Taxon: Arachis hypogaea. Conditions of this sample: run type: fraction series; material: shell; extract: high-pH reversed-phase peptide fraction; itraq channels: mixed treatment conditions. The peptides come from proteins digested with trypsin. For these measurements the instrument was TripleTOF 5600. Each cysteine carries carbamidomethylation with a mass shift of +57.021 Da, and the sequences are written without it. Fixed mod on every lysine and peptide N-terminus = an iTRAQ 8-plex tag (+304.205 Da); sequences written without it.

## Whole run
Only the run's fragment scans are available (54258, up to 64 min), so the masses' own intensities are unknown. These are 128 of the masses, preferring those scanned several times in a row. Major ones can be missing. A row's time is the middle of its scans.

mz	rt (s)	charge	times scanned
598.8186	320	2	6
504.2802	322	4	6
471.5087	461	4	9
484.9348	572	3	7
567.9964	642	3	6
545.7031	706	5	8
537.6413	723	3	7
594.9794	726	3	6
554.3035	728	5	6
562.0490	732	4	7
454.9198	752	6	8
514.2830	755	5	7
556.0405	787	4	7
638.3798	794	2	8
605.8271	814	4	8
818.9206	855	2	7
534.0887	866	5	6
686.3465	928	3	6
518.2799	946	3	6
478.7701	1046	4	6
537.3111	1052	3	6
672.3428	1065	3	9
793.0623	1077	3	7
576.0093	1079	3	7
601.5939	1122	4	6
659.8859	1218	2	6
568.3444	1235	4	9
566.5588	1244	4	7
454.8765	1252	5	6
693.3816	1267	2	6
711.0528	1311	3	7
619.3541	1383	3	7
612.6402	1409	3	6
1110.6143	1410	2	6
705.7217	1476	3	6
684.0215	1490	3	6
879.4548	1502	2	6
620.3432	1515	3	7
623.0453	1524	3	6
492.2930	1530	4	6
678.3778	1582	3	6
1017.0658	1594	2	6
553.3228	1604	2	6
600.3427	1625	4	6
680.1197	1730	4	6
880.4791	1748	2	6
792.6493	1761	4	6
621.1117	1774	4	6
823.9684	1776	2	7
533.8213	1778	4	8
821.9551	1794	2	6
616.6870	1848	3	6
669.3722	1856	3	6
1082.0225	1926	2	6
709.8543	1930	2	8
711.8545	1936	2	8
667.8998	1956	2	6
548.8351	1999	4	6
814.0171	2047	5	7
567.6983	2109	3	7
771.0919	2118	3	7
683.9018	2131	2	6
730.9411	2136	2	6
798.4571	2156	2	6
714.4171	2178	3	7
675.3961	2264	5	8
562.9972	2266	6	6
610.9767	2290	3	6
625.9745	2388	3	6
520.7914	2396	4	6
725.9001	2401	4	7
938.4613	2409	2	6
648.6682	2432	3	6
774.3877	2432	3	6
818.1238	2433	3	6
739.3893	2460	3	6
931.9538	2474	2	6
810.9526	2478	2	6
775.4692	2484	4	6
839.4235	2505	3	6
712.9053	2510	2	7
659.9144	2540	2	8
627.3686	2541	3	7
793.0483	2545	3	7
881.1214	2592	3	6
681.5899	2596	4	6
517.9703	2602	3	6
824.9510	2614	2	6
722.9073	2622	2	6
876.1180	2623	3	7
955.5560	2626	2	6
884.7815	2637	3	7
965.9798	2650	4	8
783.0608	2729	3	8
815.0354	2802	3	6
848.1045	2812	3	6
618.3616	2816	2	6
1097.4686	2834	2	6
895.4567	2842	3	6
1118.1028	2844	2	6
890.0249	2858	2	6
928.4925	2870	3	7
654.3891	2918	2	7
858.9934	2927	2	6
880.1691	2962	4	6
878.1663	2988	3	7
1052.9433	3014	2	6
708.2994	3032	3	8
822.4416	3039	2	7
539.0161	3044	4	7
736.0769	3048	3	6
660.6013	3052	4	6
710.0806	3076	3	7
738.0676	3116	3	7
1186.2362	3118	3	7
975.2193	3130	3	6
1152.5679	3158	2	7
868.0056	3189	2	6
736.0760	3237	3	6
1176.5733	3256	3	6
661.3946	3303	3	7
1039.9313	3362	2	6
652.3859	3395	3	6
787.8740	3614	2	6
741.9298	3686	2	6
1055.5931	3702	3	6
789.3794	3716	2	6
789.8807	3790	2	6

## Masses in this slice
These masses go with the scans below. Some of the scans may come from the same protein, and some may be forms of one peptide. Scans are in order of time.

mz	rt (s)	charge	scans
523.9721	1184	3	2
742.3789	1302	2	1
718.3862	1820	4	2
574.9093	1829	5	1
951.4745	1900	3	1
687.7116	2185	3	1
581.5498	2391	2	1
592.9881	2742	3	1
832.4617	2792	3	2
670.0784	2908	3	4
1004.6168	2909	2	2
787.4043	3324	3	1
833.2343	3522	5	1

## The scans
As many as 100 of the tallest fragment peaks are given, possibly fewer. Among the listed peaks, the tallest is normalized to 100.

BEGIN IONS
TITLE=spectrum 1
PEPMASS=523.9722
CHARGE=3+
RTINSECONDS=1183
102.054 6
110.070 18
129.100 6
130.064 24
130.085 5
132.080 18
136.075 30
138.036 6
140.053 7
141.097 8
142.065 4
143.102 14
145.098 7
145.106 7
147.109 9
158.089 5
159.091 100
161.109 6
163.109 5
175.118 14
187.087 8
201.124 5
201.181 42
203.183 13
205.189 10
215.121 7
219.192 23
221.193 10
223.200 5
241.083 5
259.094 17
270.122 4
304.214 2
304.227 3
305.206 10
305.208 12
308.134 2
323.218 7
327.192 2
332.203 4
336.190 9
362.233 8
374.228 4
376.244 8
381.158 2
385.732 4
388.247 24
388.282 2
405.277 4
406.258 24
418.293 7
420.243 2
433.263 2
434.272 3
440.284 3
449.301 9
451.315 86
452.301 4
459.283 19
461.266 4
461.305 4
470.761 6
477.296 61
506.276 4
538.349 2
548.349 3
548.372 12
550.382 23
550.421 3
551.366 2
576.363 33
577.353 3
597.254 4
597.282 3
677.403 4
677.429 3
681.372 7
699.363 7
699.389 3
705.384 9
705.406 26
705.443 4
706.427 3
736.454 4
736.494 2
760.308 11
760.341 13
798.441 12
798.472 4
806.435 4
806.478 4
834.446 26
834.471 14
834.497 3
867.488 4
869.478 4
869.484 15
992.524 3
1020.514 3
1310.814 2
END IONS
Interpretation: TAVEEWVK
Estimated probability: 99%
Peak annotations: 159.091: imm W | 451.315: y1 | 477.296: b2 | 576.363: b3 | 705.406: b4 | 834.446: b5 | 406.258: b1 | 550.382: y2 | 459.283: b2-H2O | 548.372: a3 | 449.301: a2 | 102.054: imm E | 736.454: y3 | 1020.514: b6 | 992.524: a6

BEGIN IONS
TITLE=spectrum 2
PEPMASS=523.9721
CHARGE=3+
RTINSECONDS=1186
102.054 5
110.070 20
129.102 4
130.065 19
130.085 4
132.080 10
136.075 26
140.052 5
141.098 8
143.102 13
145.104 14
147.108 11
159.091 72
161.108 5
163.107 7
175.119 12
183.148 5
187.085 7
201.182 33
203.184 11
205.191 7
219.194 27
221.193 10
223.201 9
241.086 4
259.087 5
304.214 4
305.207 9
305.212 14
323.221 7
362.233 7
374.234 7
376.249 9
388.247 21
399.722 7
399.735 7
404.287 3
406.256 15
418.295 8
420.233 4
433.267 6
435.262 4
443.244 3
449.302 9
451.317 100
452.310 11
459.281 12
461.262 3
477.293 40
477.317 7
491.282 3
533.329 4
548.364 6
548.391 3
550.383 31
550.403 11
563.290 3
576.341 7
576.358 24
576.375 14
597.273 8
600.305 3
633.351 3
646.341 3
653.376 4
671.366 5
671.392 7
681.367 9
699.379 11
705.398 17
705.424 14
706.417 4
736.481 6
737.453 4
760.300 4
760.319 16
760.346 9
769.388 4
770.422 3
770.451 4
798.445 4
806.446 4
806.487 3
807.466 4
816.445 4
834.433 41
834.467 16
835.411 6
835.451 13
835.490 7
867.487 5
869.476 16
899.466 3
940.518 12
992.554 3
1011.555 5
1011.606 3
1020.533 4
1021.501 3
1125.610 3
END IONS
Same precursor as scan 1 and at about the same time. Recurring here: scan 1's b1, b2, b3, b4, b6, y1 and y2.
Interpretation: TAVEEWVK
Estimated probability: 99%
Peak annotations: 451.317: y1 | 159.091: imm W | 477.293: b2 | 550.383: y2 | 576.358: b3 | 705.398: b4 | 834.467: b5 | 406.256: b1 | 305.212: whole tag | 459.281: b2-H2O | 449.302: a2 | 548.364: a3 | 736.481: y3 | 102.054: imm E | 1020.533: b6 | 816.445: b5-H2O | 806.446: a5

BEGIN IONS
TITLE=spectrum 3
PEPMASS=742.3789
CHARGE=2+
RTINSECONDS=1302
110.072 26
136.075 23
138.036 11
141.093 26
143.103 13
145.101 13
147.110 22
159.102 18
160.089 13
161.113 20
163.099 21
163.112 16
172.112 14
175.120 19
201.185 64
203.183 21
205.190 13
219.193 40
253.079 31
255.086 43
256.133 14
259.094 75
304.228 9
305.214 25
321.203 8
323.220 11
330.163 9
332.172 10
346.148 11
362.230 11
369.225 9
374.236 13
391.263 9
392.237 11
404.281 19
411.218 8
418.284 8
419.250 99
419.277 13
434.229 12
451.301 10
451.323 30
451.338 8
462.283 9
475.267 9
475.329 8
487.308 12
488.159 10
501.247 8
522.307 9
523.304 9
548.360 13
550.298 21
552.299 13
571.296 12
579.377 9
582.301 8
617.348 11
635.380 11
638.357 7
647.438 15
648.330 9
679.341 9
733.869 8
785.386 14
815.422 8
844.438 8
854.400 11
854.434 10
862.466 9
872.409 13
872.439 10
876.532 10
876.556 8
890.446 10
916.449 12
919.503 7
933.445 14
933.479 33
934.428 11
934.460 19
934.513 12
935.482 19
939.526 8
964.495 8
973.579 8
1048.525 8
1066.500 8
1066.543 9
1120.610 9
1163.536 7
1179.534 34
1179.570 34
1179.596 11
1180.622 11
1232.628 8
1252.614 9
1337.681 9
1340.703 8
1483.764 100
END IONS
Interpretation: none found

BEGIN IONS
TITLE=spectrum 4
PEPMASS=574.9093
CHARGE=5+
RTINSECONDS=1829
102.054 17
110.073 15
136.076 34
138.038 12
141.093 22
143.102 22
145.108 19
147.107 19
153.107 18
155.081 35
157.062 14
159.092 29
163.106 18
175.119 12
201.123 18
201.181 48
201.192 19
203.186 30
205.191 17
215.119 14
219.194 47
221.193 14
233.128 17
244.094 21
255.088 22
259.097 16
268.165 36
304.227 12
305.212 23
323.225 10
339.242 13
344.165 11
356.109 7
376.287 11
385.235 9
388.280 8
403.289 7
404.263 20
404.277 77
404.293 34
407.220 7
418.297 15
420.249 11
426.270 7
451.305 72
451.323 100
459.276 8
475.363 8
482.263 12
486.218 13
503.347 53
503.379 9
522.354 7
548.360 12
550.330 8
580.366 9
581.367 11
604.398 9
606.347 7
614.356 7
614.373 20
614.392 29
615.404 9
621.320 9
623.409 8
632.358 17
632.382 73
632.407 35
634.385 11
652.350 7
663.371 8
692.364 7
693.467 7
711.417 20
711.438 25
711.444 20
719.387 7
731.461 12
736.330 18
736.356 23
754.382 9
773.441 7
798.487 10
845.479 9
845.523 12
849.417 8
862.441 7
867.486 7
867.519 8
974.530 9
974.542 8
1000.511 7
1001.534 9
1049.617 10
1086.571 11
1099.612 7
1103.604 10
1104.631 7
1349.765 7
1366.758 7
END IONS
Interpretation: VVEVNEELNSSPGLVN[+0.9840]SSPYK
Estimated probability: 80%
Competing matches: VVEVNEELN[+0.9840]SSPGLVNSSPYK (10%)
These differ only in where the modification sits.
Peak annotations for the leading candidate: 451.323: y1 | 404.277: b1 | 632.382: b3 | 503.347: b2 | 268.165: PGL internal | 136.076: imm Y | 711.438: y3 | 305.212: whole tag | 614.373: y2 | 102.054: imm E | 486.218: NEEL internal | 731.461: b4 | 482.263: PGLVN[+0.9840] internal | 376.287: a1 | 1086.571: b7-NH3 | 1103.604: b7 | 604.398: a3 | 974.542: b6 | 475.363: a2 | 1366.758: y10 | 1000.511: y6 | 867.486: y5-H2O | 1099.612: y7

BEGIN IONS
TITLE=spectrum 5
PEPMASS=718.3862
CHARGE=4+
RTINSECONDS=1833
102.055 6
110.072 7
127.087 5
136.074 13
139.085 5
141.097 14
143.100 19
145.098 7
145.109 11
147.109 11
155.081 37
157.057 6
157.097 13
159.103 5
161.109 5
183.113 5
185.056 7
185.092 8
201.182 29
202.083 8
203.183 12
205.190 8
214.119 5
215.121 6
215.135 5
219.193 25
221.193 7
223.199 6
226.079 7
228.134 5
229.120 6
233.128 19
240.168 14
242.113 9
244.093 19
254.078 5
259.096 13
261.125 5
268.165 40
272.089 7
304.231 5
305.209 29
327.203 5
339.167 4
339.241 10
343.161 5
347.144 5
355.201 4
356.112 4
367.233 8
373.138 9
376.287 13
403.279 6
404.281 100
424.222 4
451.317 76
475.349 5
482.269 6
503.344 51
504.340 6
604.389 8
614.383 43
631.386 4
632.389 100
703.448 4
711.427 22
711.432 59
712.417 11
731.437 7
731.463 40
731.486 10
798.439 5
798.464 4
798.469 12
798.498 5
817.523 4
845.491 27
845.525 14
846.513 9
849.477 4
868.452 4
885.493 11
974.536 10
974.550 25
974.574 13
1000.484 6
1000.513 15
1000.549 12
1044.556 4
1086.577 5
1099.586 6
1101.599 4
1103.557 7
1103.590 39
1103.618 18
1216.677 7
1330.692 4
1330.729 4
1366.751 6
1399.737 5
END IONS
Interpretation: VVEVNEELNSSPGLVN[+0.9840]SSPYK
Estimated probability: 99%
Peak annotations: 404.281: b1 | 632.389: b3 | 451.317: y1 | 711.432: y3 | 503.344: b2 | 614.383: y2 | 731.463: b4 | 268.165: PGL internal | 1103.590: b7 | 155.081: PG internal | 845.491: b5 | 974.550: b6 | 233.128: PY-CO internal | 244.093: NE internal | 1000.513: y6 | 136.074: imm Y | 157.097: SP-CO internal | 376.287: a1 | 798.469: y4 | 885.493: y5 | 242.113: SPG internal | 373.138: NEE internal | 202.083: NS internal | 367.233: PGLV internal | 604.389: a3 | 185.092: SP internal | 1216.677: b8 | 1099.586: y7 | 1366.751: y10 | 102.055: imm E | 228.134: LN internal | 1086.577: b7-NH3 | 1399.737: b10-H2O | 127.087: PG-CO internal | 343.161: EVN internal | 261.125: PY internal | 475.349: a2 | 214.119: VN internal | 1330.729: b9

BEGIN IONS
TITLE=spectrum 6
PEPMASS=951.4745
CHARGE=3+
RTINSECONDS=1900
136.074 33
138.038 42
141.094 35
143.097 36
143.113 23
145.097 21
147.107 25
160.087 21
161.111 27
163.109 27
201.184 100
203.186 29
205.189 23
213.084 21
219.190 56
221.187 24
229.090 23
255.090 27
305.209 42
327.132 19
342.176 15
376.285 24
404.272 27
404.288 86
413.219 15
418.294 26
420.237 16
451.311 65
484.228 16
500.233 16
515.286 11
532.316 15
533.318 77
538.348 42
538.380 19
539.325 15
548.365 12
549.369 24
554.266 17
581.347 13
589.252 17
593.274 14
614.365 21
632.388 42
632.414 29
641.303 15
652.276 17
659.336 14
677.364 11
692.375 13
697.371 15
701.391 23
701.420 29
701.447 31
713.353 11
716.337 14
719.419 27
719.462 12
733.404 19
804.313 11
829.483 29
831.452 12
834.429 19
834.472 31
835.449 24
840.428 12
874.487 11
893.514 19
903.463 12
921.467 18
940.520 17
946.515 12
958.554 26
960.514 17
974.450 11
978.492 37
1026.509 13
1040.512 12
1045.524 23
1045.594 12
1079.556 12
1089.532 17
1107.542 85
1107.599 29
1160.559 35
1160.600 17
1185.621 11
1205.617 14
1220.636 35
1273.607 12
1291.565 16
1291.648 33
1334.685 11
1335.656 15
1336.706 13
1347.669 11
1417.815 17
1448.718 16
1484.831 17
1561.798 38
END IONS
Interpretation: VEVSDSGELNNLMDSEQYSK
Estimated probability: 99%
Peak annotations: 404.288: b1 | 1107.542: b8 | 533.318: b2 | 451.311: y1 | 305.209: whole tag | 632.388: b3 | 538.348: y2 | 1561.798: b12 | 978.492: b7 | 1220.636: b9 | 1160.559: y7 | 136.074: imm Y | 701.420: y3 | 829.483: y4 | 719.419: b4 | 376.285: a1 | 921.467: b6 | 1089.532: b8-H2O | 940.520: y5-H2O | 1448.718: b11 | 342.176: LNN internal | 903.463: b6-H2O | 1273.607: y8-H2O | 1334.685: b10

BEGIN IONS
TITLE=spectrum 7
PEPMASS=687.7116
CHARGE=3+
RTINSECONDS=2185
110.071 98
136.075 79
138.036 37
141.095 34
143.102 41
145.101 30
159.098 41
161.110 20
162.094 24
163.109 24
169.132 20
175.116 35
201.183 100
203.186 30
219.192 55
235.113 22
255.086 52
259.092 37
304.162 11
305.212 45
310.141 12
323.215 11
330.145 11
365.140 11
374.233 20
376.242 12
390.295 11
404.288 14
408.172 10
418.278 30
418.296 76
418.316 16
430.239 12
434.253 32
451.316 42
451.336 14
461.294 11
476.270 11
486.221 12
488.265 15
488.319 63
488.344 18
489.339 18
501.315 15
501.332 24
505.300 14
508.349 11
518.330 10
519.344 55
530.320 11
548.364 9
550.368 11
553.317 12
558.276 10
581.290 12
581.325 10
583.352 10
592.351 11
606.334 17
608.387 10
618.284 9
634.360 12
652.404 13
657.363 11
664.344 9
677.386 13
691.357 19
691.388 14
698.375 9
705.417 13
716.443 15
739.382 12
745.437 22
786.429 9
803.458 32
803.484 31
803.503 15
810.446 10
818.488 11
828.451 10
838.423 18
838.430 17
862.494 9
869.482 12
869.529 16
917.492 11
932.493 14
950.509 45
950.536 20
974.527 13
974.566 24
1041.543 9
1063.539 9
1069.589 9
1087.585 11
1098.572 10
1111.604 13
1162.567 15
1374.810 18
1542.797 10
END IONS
Interpretation: LTPETQHFSLDSLLR
Estimated probability: 99%
Peak annotations: 110.071: imm H | 418.296: b1 | 488.319: y4 | 519.344: b2 | 305.212: whole tag | 175.116: y1 | 803.458: y7 | 501.332: b2-H2O | 745.437: b4 | 950.536: y8 | 716.443: y6 | 974.527: b6 | 1111.604: b7 | 1087.585: y9 | 390.295: a1 | 1542.797: y13 | 1069.589: y9-H2O | 664.344: b9-H2O^2 | 786.429: y7-NH3

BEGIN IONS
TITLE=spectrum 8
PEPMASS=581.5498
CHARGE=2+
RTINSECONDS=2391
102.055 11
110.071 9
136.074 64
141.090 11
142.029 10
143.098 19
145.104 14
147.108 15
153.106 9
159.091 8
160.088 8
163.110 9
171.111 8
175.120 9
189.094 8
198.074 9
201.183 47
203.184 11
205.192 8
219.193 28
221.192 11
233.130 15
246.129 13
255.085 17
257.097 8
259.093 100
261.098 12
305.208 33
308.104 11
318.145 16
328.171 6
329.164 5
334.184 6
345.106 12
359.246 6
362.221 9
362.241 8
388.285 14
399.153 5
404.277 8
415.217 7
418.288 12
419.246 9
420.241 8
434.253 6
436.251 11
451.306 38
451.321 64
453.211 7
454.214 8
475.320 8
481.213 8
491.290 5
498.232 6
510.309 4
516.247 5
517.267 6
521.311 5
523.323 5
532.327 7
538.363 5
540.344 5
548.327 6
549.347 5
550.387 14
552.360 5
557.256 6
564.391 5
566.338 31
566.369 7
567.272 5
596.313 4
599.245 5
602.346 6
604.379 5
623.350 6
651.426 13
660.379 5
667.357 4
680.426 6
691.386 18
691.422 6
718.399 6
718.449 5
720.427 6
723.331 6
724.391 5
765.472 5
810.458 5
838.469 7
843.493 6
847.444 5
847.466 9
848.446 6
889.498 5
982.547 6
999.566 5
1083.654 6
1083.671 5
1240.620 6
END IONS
Interpretation: unidentified

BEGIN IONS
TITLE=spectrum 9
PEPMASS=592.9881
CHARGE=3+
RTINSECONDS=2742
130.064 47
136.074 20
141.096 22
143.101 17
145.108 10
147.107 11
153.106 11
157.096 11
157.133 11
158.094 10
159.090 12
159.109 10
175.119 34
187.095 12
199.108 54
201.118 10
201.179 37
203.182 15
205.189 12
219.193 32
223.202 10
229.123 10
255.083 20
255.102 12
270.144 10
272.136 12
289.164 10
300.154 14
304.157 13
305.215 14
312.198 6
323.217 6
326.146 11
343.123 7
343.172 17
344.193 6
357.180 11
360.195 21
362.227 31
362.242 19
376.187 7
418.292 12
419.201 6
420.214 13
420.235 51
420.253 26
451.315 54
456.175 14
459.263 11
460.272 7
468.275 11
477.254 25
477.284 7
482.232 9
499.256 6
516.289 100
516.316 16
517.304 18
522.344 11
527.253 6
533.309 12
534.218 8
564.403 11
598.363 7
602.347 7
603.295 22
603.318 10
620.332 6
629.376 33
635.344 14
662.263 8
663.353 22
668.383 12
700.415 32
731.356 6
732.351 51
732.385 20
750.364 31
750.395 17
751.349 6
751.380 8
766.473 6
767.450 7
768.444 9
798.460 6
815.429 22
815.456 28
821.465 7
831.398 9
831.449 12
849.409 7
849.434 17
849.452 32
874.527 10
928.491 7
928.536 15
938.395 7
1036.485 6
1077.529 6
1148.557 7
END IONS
Interpretation: N[+0.9840]GWSVLDAIGVANR
Estimated probability: 99%
Peak annotations: 516.289: y5 | 420.235: b1 | 732.351: b4-H2O | 175.119: y1 | 629.376: y6 | 700.415: y7 | 750.364: b4 | 477.254: b2 | 815.429: y8 | 663.353: b3 | 360.195: y3 | 343.172: y3-NH3 | 849.434: b5 | 928.536: y9 | 300.154: LDA internal | 635.344: a3 | 159.090: imm W | 272.136: y2-NH3 | 459.263: y4 | 289.164: y2 | 158.094: y1-NH3 | 499.256: y5-NH3 | 1077.529: b7

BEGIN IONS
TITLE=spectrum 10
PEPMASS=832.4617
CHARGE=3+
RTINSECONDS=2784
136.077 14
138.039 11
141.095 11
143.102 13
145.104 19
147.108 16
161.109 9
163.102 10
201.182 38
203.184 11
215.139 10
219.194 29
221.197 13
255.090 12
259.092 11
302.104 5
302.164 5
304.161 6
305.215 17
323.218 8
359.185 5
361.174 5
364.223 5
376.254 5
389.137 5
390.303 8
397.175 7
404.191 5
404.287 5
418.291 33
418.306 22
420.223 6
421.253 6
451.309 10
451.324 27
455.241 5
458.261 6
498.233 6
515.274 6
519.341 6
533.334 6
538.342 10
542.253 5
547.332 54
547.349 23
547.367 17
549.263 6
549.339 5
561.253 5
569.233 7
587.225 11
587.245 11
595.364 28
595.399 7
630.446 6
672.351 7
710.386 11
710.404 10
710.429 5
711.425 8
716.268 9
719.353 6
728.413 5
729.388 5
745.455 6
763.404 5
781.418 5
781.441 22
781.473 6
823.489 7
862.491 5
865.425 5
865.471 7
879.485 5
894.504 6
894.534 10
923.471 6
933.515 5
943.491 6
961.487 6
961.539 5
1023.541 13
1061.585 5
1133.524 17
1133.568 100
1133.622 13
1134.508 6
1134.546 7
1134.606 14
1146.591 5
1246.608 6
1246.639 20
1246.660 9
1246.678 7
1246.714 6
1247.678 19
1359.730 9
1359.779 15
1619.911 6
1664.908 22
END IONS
Interpretation: IEPTSEGDILLELADGSK
Estimated probability: 99%
Peak annotations: 1133.568: b8 | 547.332: b2 | 418.291: b1 | 595.364: y3 | 451.324: y1 | 781.441: y5 | 1246.639: b9 | 305.215: whole tag | 710.404: y4 | 538.342: y2 | 894.534: y6 | 1359.730: b10 | 390.303: a1 | 745.455: b4 | 519.341: a2 | 943.491: b6-H2O

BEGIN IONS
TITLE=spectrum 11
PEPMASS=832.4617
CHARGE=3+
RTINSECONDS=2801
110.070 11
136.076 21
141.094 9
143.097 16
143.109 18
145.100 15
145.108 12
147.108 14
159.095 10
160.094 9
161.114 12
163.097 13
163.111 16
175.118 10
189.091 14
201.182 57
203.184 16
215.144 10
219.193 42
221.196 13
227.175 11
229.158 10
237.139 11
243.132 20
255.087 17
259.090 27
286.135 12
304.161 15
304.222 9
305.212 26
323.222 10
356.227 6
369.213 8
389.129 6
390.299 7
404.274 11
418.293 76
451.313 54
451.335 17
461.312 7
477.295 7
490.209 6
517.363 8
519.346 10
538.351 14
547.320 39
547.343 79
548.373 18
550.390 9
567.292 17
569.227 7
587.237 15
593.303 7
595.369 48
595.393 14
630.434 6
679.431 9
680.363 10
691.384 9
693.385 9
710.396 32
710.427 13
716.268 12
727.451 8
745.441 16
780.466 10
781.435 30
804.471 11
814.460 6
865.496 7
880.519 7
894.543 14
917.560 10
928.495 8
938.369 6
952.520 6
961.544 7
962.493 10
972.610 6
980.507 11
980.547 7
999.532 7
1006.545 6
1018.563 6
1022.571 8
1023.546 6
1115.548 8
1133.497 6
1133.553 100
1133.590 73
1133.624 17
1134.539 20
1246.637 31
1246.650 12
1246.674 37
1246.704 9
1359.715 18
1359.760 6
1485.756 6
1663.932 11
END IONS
Same precursor as scan 10 and at about the same time. Recurring here: scan 10's b8, b9, b10, y1, y2, y3, y4 and y5.
Interpretation: IEPTSEGDILLELADGSK
Estimated probability: 99%
Peak annotations: 1133.553: b8 | 547.343: b2 | 418.293: b1 | 451.313: y1 | 595.369: y3 | 710.396: y4 | 781.435: y5 | 305.212: whole tag | 1359.715: b10 | 745.441: b4 | 538.351: y2 | 1246.650: b9 | 1663.932: y13 | 519.346: a2 | 693.385: y4-NH3 | 1115.548: b8-H2O | 390.299: a1 | 1006.545: y7-NH3 | 1023.546: y7 | 814.460: b5-H2O | 389.129: SEGD internal

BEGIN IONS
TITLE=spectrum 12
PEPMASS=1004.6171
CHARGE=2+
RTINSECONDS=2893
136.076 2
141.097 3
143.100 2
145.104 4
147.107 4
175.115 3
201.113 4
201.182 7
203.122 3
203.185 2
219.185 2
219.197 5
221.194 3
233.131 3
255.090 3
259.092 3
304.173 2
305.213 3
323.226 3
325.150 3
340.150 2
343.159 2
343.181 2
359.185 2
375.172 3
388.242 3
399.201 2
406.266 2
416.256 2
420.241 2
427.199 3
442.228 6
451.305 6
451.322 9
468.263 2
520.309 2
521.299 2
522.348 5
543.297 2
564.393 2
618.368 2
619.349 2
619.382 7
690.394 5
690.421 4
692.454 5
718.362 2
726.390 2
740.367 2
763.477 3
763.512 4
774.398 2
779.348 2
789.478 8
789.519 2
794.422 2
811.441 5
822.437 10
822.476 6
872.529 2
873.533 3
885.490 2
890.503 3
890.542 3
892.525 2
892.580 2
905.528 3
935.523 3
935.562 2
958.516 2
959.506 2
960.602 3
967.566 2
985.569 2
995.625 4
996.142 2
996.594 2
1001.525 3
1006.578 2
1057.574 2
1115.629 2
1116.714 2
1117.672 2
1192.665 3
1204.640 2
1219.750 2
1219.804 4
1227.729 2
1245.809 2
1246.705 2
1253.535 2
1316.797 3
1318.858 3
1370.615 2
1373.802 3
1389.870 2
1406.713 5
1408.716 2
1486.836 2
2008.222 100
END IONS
Interpretation: TNVAVTLLEAGLAK
Estimated probability: 99%
Peak annotations: 451.322: y1 | 789.478: b5 | 619.382: b3 | 692.454: y4 | 522.348: y2 | 763.512: y5 | 690.421: b4 | 995.625: parent-H2O^2 | 1316.797: b10 | 1318.858: y10 | 890.542: b6 | 1373.802: b11 | 1219.750: y9 | 520.309: b2 | 1389.870: y11 | 1116.714: b8 | 406.266: b1 | 892.525: y6 | 1227.729: b9-H2O | 872.529: b6-H2O

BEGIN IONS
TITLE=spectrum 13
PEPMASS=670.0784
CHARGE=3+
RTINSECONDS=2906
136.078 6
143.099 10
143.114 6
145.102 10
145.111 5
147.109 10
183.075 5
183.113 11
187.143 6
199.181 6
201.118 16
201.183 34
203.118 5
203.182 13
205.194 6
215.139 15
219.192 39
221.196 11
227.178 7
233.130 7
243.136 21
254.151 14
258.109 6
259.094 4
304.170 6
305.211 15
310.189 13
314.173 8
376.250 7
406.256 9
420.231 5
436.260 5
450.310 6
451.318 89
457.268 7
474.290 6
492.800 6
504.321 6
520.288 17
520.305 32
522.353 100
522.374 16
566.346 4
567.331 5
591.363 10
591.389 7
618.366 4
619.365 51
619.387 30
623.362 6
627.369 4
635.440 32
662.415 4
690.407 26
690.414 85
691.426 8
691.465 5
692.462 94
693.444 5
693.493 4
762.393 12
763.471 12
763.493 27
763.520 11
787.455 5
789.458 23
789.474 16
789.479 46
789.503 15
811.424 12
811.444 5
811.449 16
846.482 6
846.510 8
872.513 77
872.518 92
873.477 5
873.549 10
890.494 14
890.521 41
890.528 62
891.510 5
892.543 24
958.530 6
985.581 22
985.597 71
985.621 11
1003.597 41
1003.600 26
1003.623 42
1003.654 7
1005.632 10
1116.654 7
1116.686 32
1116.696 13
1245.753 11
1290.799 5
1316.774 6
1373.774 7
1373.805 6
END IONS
The same neutral mass as scan 12, in a different charge state and at about the same time. Shared peaks include scan 12's b6, b8, b10, b11, y1, y2, y4 and y6.
Interpretation: TNVAVTLLEAGLAK
Estimated probability: 99%
Peak annotations: 522.353: y2 | 692.462: y4 | 451.318: y1 | 872.513: b6-H2O | 985.597: b7-H2O | 890.528: b6 | 619.365: b3 | 789.479: b5 | 635.440: y3 | 520.305: b2 | 763.493: y5 | 1003.600: b7 | 690.407: b4 | 892.543: y6 | 243.136: LE internal | 305.211: whole tag | 215.139: TL internal | 1116.696: b8 | 1245.753: b9 | 1005.632: y7 | 406.256: b1 | 314.173: LEA internal | 457.268: TLLE internal | 258.109: EAG internal | 1316.774: b10 | 1373.805: b11 | 187.143: TL-CO internal | 662.415: a4

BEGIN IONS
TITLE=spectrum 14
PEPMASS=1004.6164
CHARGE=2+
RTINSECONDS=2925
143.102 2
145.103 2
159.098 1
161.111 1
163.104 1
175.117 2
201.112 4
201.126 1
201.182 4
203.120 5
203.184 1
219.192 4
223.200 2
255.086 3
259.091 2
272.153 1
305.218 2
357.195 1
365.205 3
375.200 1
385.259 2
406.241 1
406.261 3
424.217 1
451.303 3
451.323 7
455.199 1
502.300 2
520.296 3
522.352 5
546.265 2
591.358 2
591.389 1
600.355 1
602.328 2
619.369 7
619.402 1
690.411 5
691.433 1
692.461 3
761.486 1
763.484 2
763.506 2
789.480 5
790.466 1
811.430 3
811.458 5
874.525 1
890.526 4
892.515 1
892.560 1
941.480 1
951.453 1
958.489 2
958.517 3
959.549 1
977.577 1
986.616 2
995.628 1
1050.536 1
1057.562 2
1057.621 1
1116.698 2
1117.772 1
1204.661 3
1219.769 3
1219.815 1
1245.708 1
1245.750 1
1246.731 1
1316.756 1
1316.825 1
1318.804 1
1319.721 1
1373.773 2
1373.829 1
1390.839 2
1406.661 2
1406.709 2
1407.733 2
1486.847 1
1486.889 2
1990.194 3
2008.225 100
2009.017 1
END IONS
The same precursor as scan 12. Recurring here: scan 12's b6, b8, b11, y1, y2, y4, y5 and y9.
Interpretation: TNVAVTLLEAGLAK
Estimated probability: 99%
Peak annotations: 2008.225: parent | 619.369: b3 | 451.323: y1 | 690.411: b4 | 789.480: b5 | 522.352: y2 | 890.526: b6 | 520.296: b2 | 692.461: y4 | 406.261: b1 | 1219.769: y9 | 1116.698: b8 | 763.506: y5 | 1373.773: b11 | 1486.889: b12 | 502.300: b2-H2O | 761.486: a5 | 995.628: parent-H2O^2 | 1245.750: b9 | 1318.804: y10 | 874.525: y6-H2O | 1316.756: b10

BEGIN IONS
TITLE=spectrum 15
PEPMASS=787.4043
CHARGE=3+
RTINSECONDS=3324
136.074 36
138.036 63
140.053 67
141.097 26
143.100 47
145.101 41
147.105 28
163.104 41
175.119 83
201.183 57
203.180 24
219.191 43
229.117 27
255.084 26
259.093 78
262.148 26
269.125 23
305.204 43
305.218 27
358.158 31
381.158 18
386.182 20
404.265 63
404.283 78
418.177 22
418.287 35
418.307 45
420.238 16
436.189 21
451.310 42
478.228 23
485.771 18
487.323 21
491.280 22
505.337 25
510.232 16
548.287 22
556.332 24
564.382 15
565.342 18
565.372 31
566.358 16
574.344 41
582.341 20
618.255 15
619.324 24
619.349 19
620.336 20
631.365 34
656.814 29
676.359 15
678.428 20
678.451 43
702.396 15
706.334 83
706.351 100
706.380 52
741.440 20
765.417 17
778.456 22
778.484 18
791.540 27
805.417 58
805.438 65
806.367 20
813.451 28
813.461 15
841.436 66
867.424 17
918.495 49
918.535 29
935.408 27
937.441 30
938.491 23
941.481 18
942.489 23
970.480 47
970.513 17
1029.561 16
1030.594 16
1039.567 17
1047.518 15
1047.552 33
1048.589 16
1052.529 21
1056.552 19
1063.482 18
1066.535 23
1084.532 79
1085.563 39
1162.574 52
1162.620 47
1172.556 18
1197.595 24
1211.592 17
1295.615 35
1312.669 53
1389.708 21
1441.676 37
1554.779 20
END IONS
Interpretation: LFLLFNGTSGAENVDSESR
Estimated probability: 90%
Peak annotations: 175.119: y1 | 678.451: b3 | 565.372: b2 | 935.408: y8 | 791.540: b4 | 262.148: y2 | 478.228: y4 | 806.367: y7 | 1063.482: y10

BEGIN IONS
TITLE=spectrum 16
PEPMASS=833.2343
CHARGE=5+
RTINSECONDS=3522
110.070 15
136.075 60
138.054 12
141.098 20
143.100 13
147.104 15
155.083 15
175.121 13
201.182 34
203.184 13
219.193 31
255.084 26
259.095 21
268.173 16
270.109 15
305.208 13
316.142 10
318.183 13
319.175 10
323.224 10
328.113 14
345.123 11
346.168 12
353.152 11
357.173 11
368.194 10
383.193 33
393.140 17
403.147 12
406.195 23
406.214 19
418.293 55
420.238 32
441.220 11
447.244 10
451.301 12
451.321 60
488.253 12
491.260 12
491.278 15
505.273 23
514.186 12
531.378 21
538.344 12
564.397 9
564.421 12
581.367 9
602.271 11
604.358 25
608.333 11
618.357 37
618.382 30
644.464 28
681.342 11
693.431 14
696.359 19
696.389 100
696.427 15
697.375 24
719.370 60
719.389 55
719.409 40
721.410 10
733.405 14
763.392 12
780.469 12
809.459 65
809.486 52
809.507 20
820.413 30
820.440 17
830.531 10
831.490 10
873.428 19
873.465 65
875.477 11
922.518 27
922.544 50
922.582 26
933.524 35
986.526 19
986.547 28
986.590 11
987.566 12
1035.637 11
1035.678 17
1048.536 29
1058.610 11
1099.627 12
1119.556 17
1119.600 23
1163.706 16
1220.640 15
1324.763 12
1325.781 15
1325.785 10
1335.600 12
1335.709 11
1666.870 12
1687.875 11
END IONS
Interpretation: DALDPGLIFDAGYNDYLGFLCTTPGIDIHEIK
Estimated probability: 90%
Peak annotations: 873.465: b6 | 451.321: y1 | 136.075: imm Y | 719.389: b4 | 420.238: b1 | 986.547: b7 | 604.358: b3 | 491.278: b2 | 1325.781: y9 | 110.070: imm H | 1099.627: b8 | 1687.875: y12 | 1058.610: y6 | 564.397: y2

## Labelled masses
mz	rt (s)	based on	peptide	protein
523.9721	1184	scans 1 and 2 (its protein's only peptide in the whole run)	TAVEEWVK	SCP domain-containing protein (A0A444WSQ4) (rests on one peptide)
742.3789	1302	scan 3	not assigned	-
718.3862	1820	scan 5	VVEVNEELNSSPGLVN[+0.9840]SSPYK	Glycine cleavage system H protein (A0A445DHE6)
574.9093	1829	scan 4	VVEVNEELNSSPGLVN[+0.9840]SSPYK (site uncertain)	Glycine cleavage system H protein (A0A445DHE6)
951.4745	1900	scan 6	VEVSDSGELNNLMDSEQYSK	Glycine cleavage system H protein (A0A445DHE6)
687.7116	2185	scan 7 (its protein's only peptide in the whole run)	LTPETQHFSLDSLLR	Acyl-CoA dehydrogenase IBR3 (A0A444WQ05) (rests on one peptide)
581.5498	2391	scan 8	not assigned	-
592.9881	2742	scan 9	N[+0.9840]GWSVLDAIGVANR	FAD-binding domain-containing protein (A0A445E4A6)
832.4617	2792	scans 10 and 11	IEPTSEGDILLELADGSK	FAD-binding domain-containing protein (A0A445E4A6)
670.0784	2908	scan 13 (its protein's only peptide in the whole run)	TNVAVTLLEAGLAK	Ribonuclease (A0A444ZY78) (rests on one peptide)
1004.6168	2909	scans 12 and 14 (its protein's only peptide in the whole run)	TNVAVTLLEAGLAK	Ribonuclease (A0A444ZY78) (rests on one peptide)
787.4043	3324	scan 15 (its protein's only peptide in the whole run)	LFLLFNGTSGAENVDSESR	Uncharacterized protein (A0A445A9S9) (rests on one peptide)
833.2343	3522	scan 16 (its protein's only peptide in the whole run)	DALDPGLIFDAGYNDYLGFLCTTPGIDIHEIK	Subtilisin-like protease (A0A445DHJ8) (rests on one peptide)

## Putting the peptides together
- Scans 4, 5 and 6: 2 peptides of Glycine cleavage system H protein (Ahy_A04g020187, A0A445DHE6). These scans cover residues 100-120 and 127-146 of its 155 residues.
- Scans 9, 10 and 11: 2 peptides of FAD-binding domain-containing protein (Ahy_A03g016771, A0A445E4A6). These scans cover residues 95-108 and 175-192 of its 446 residues.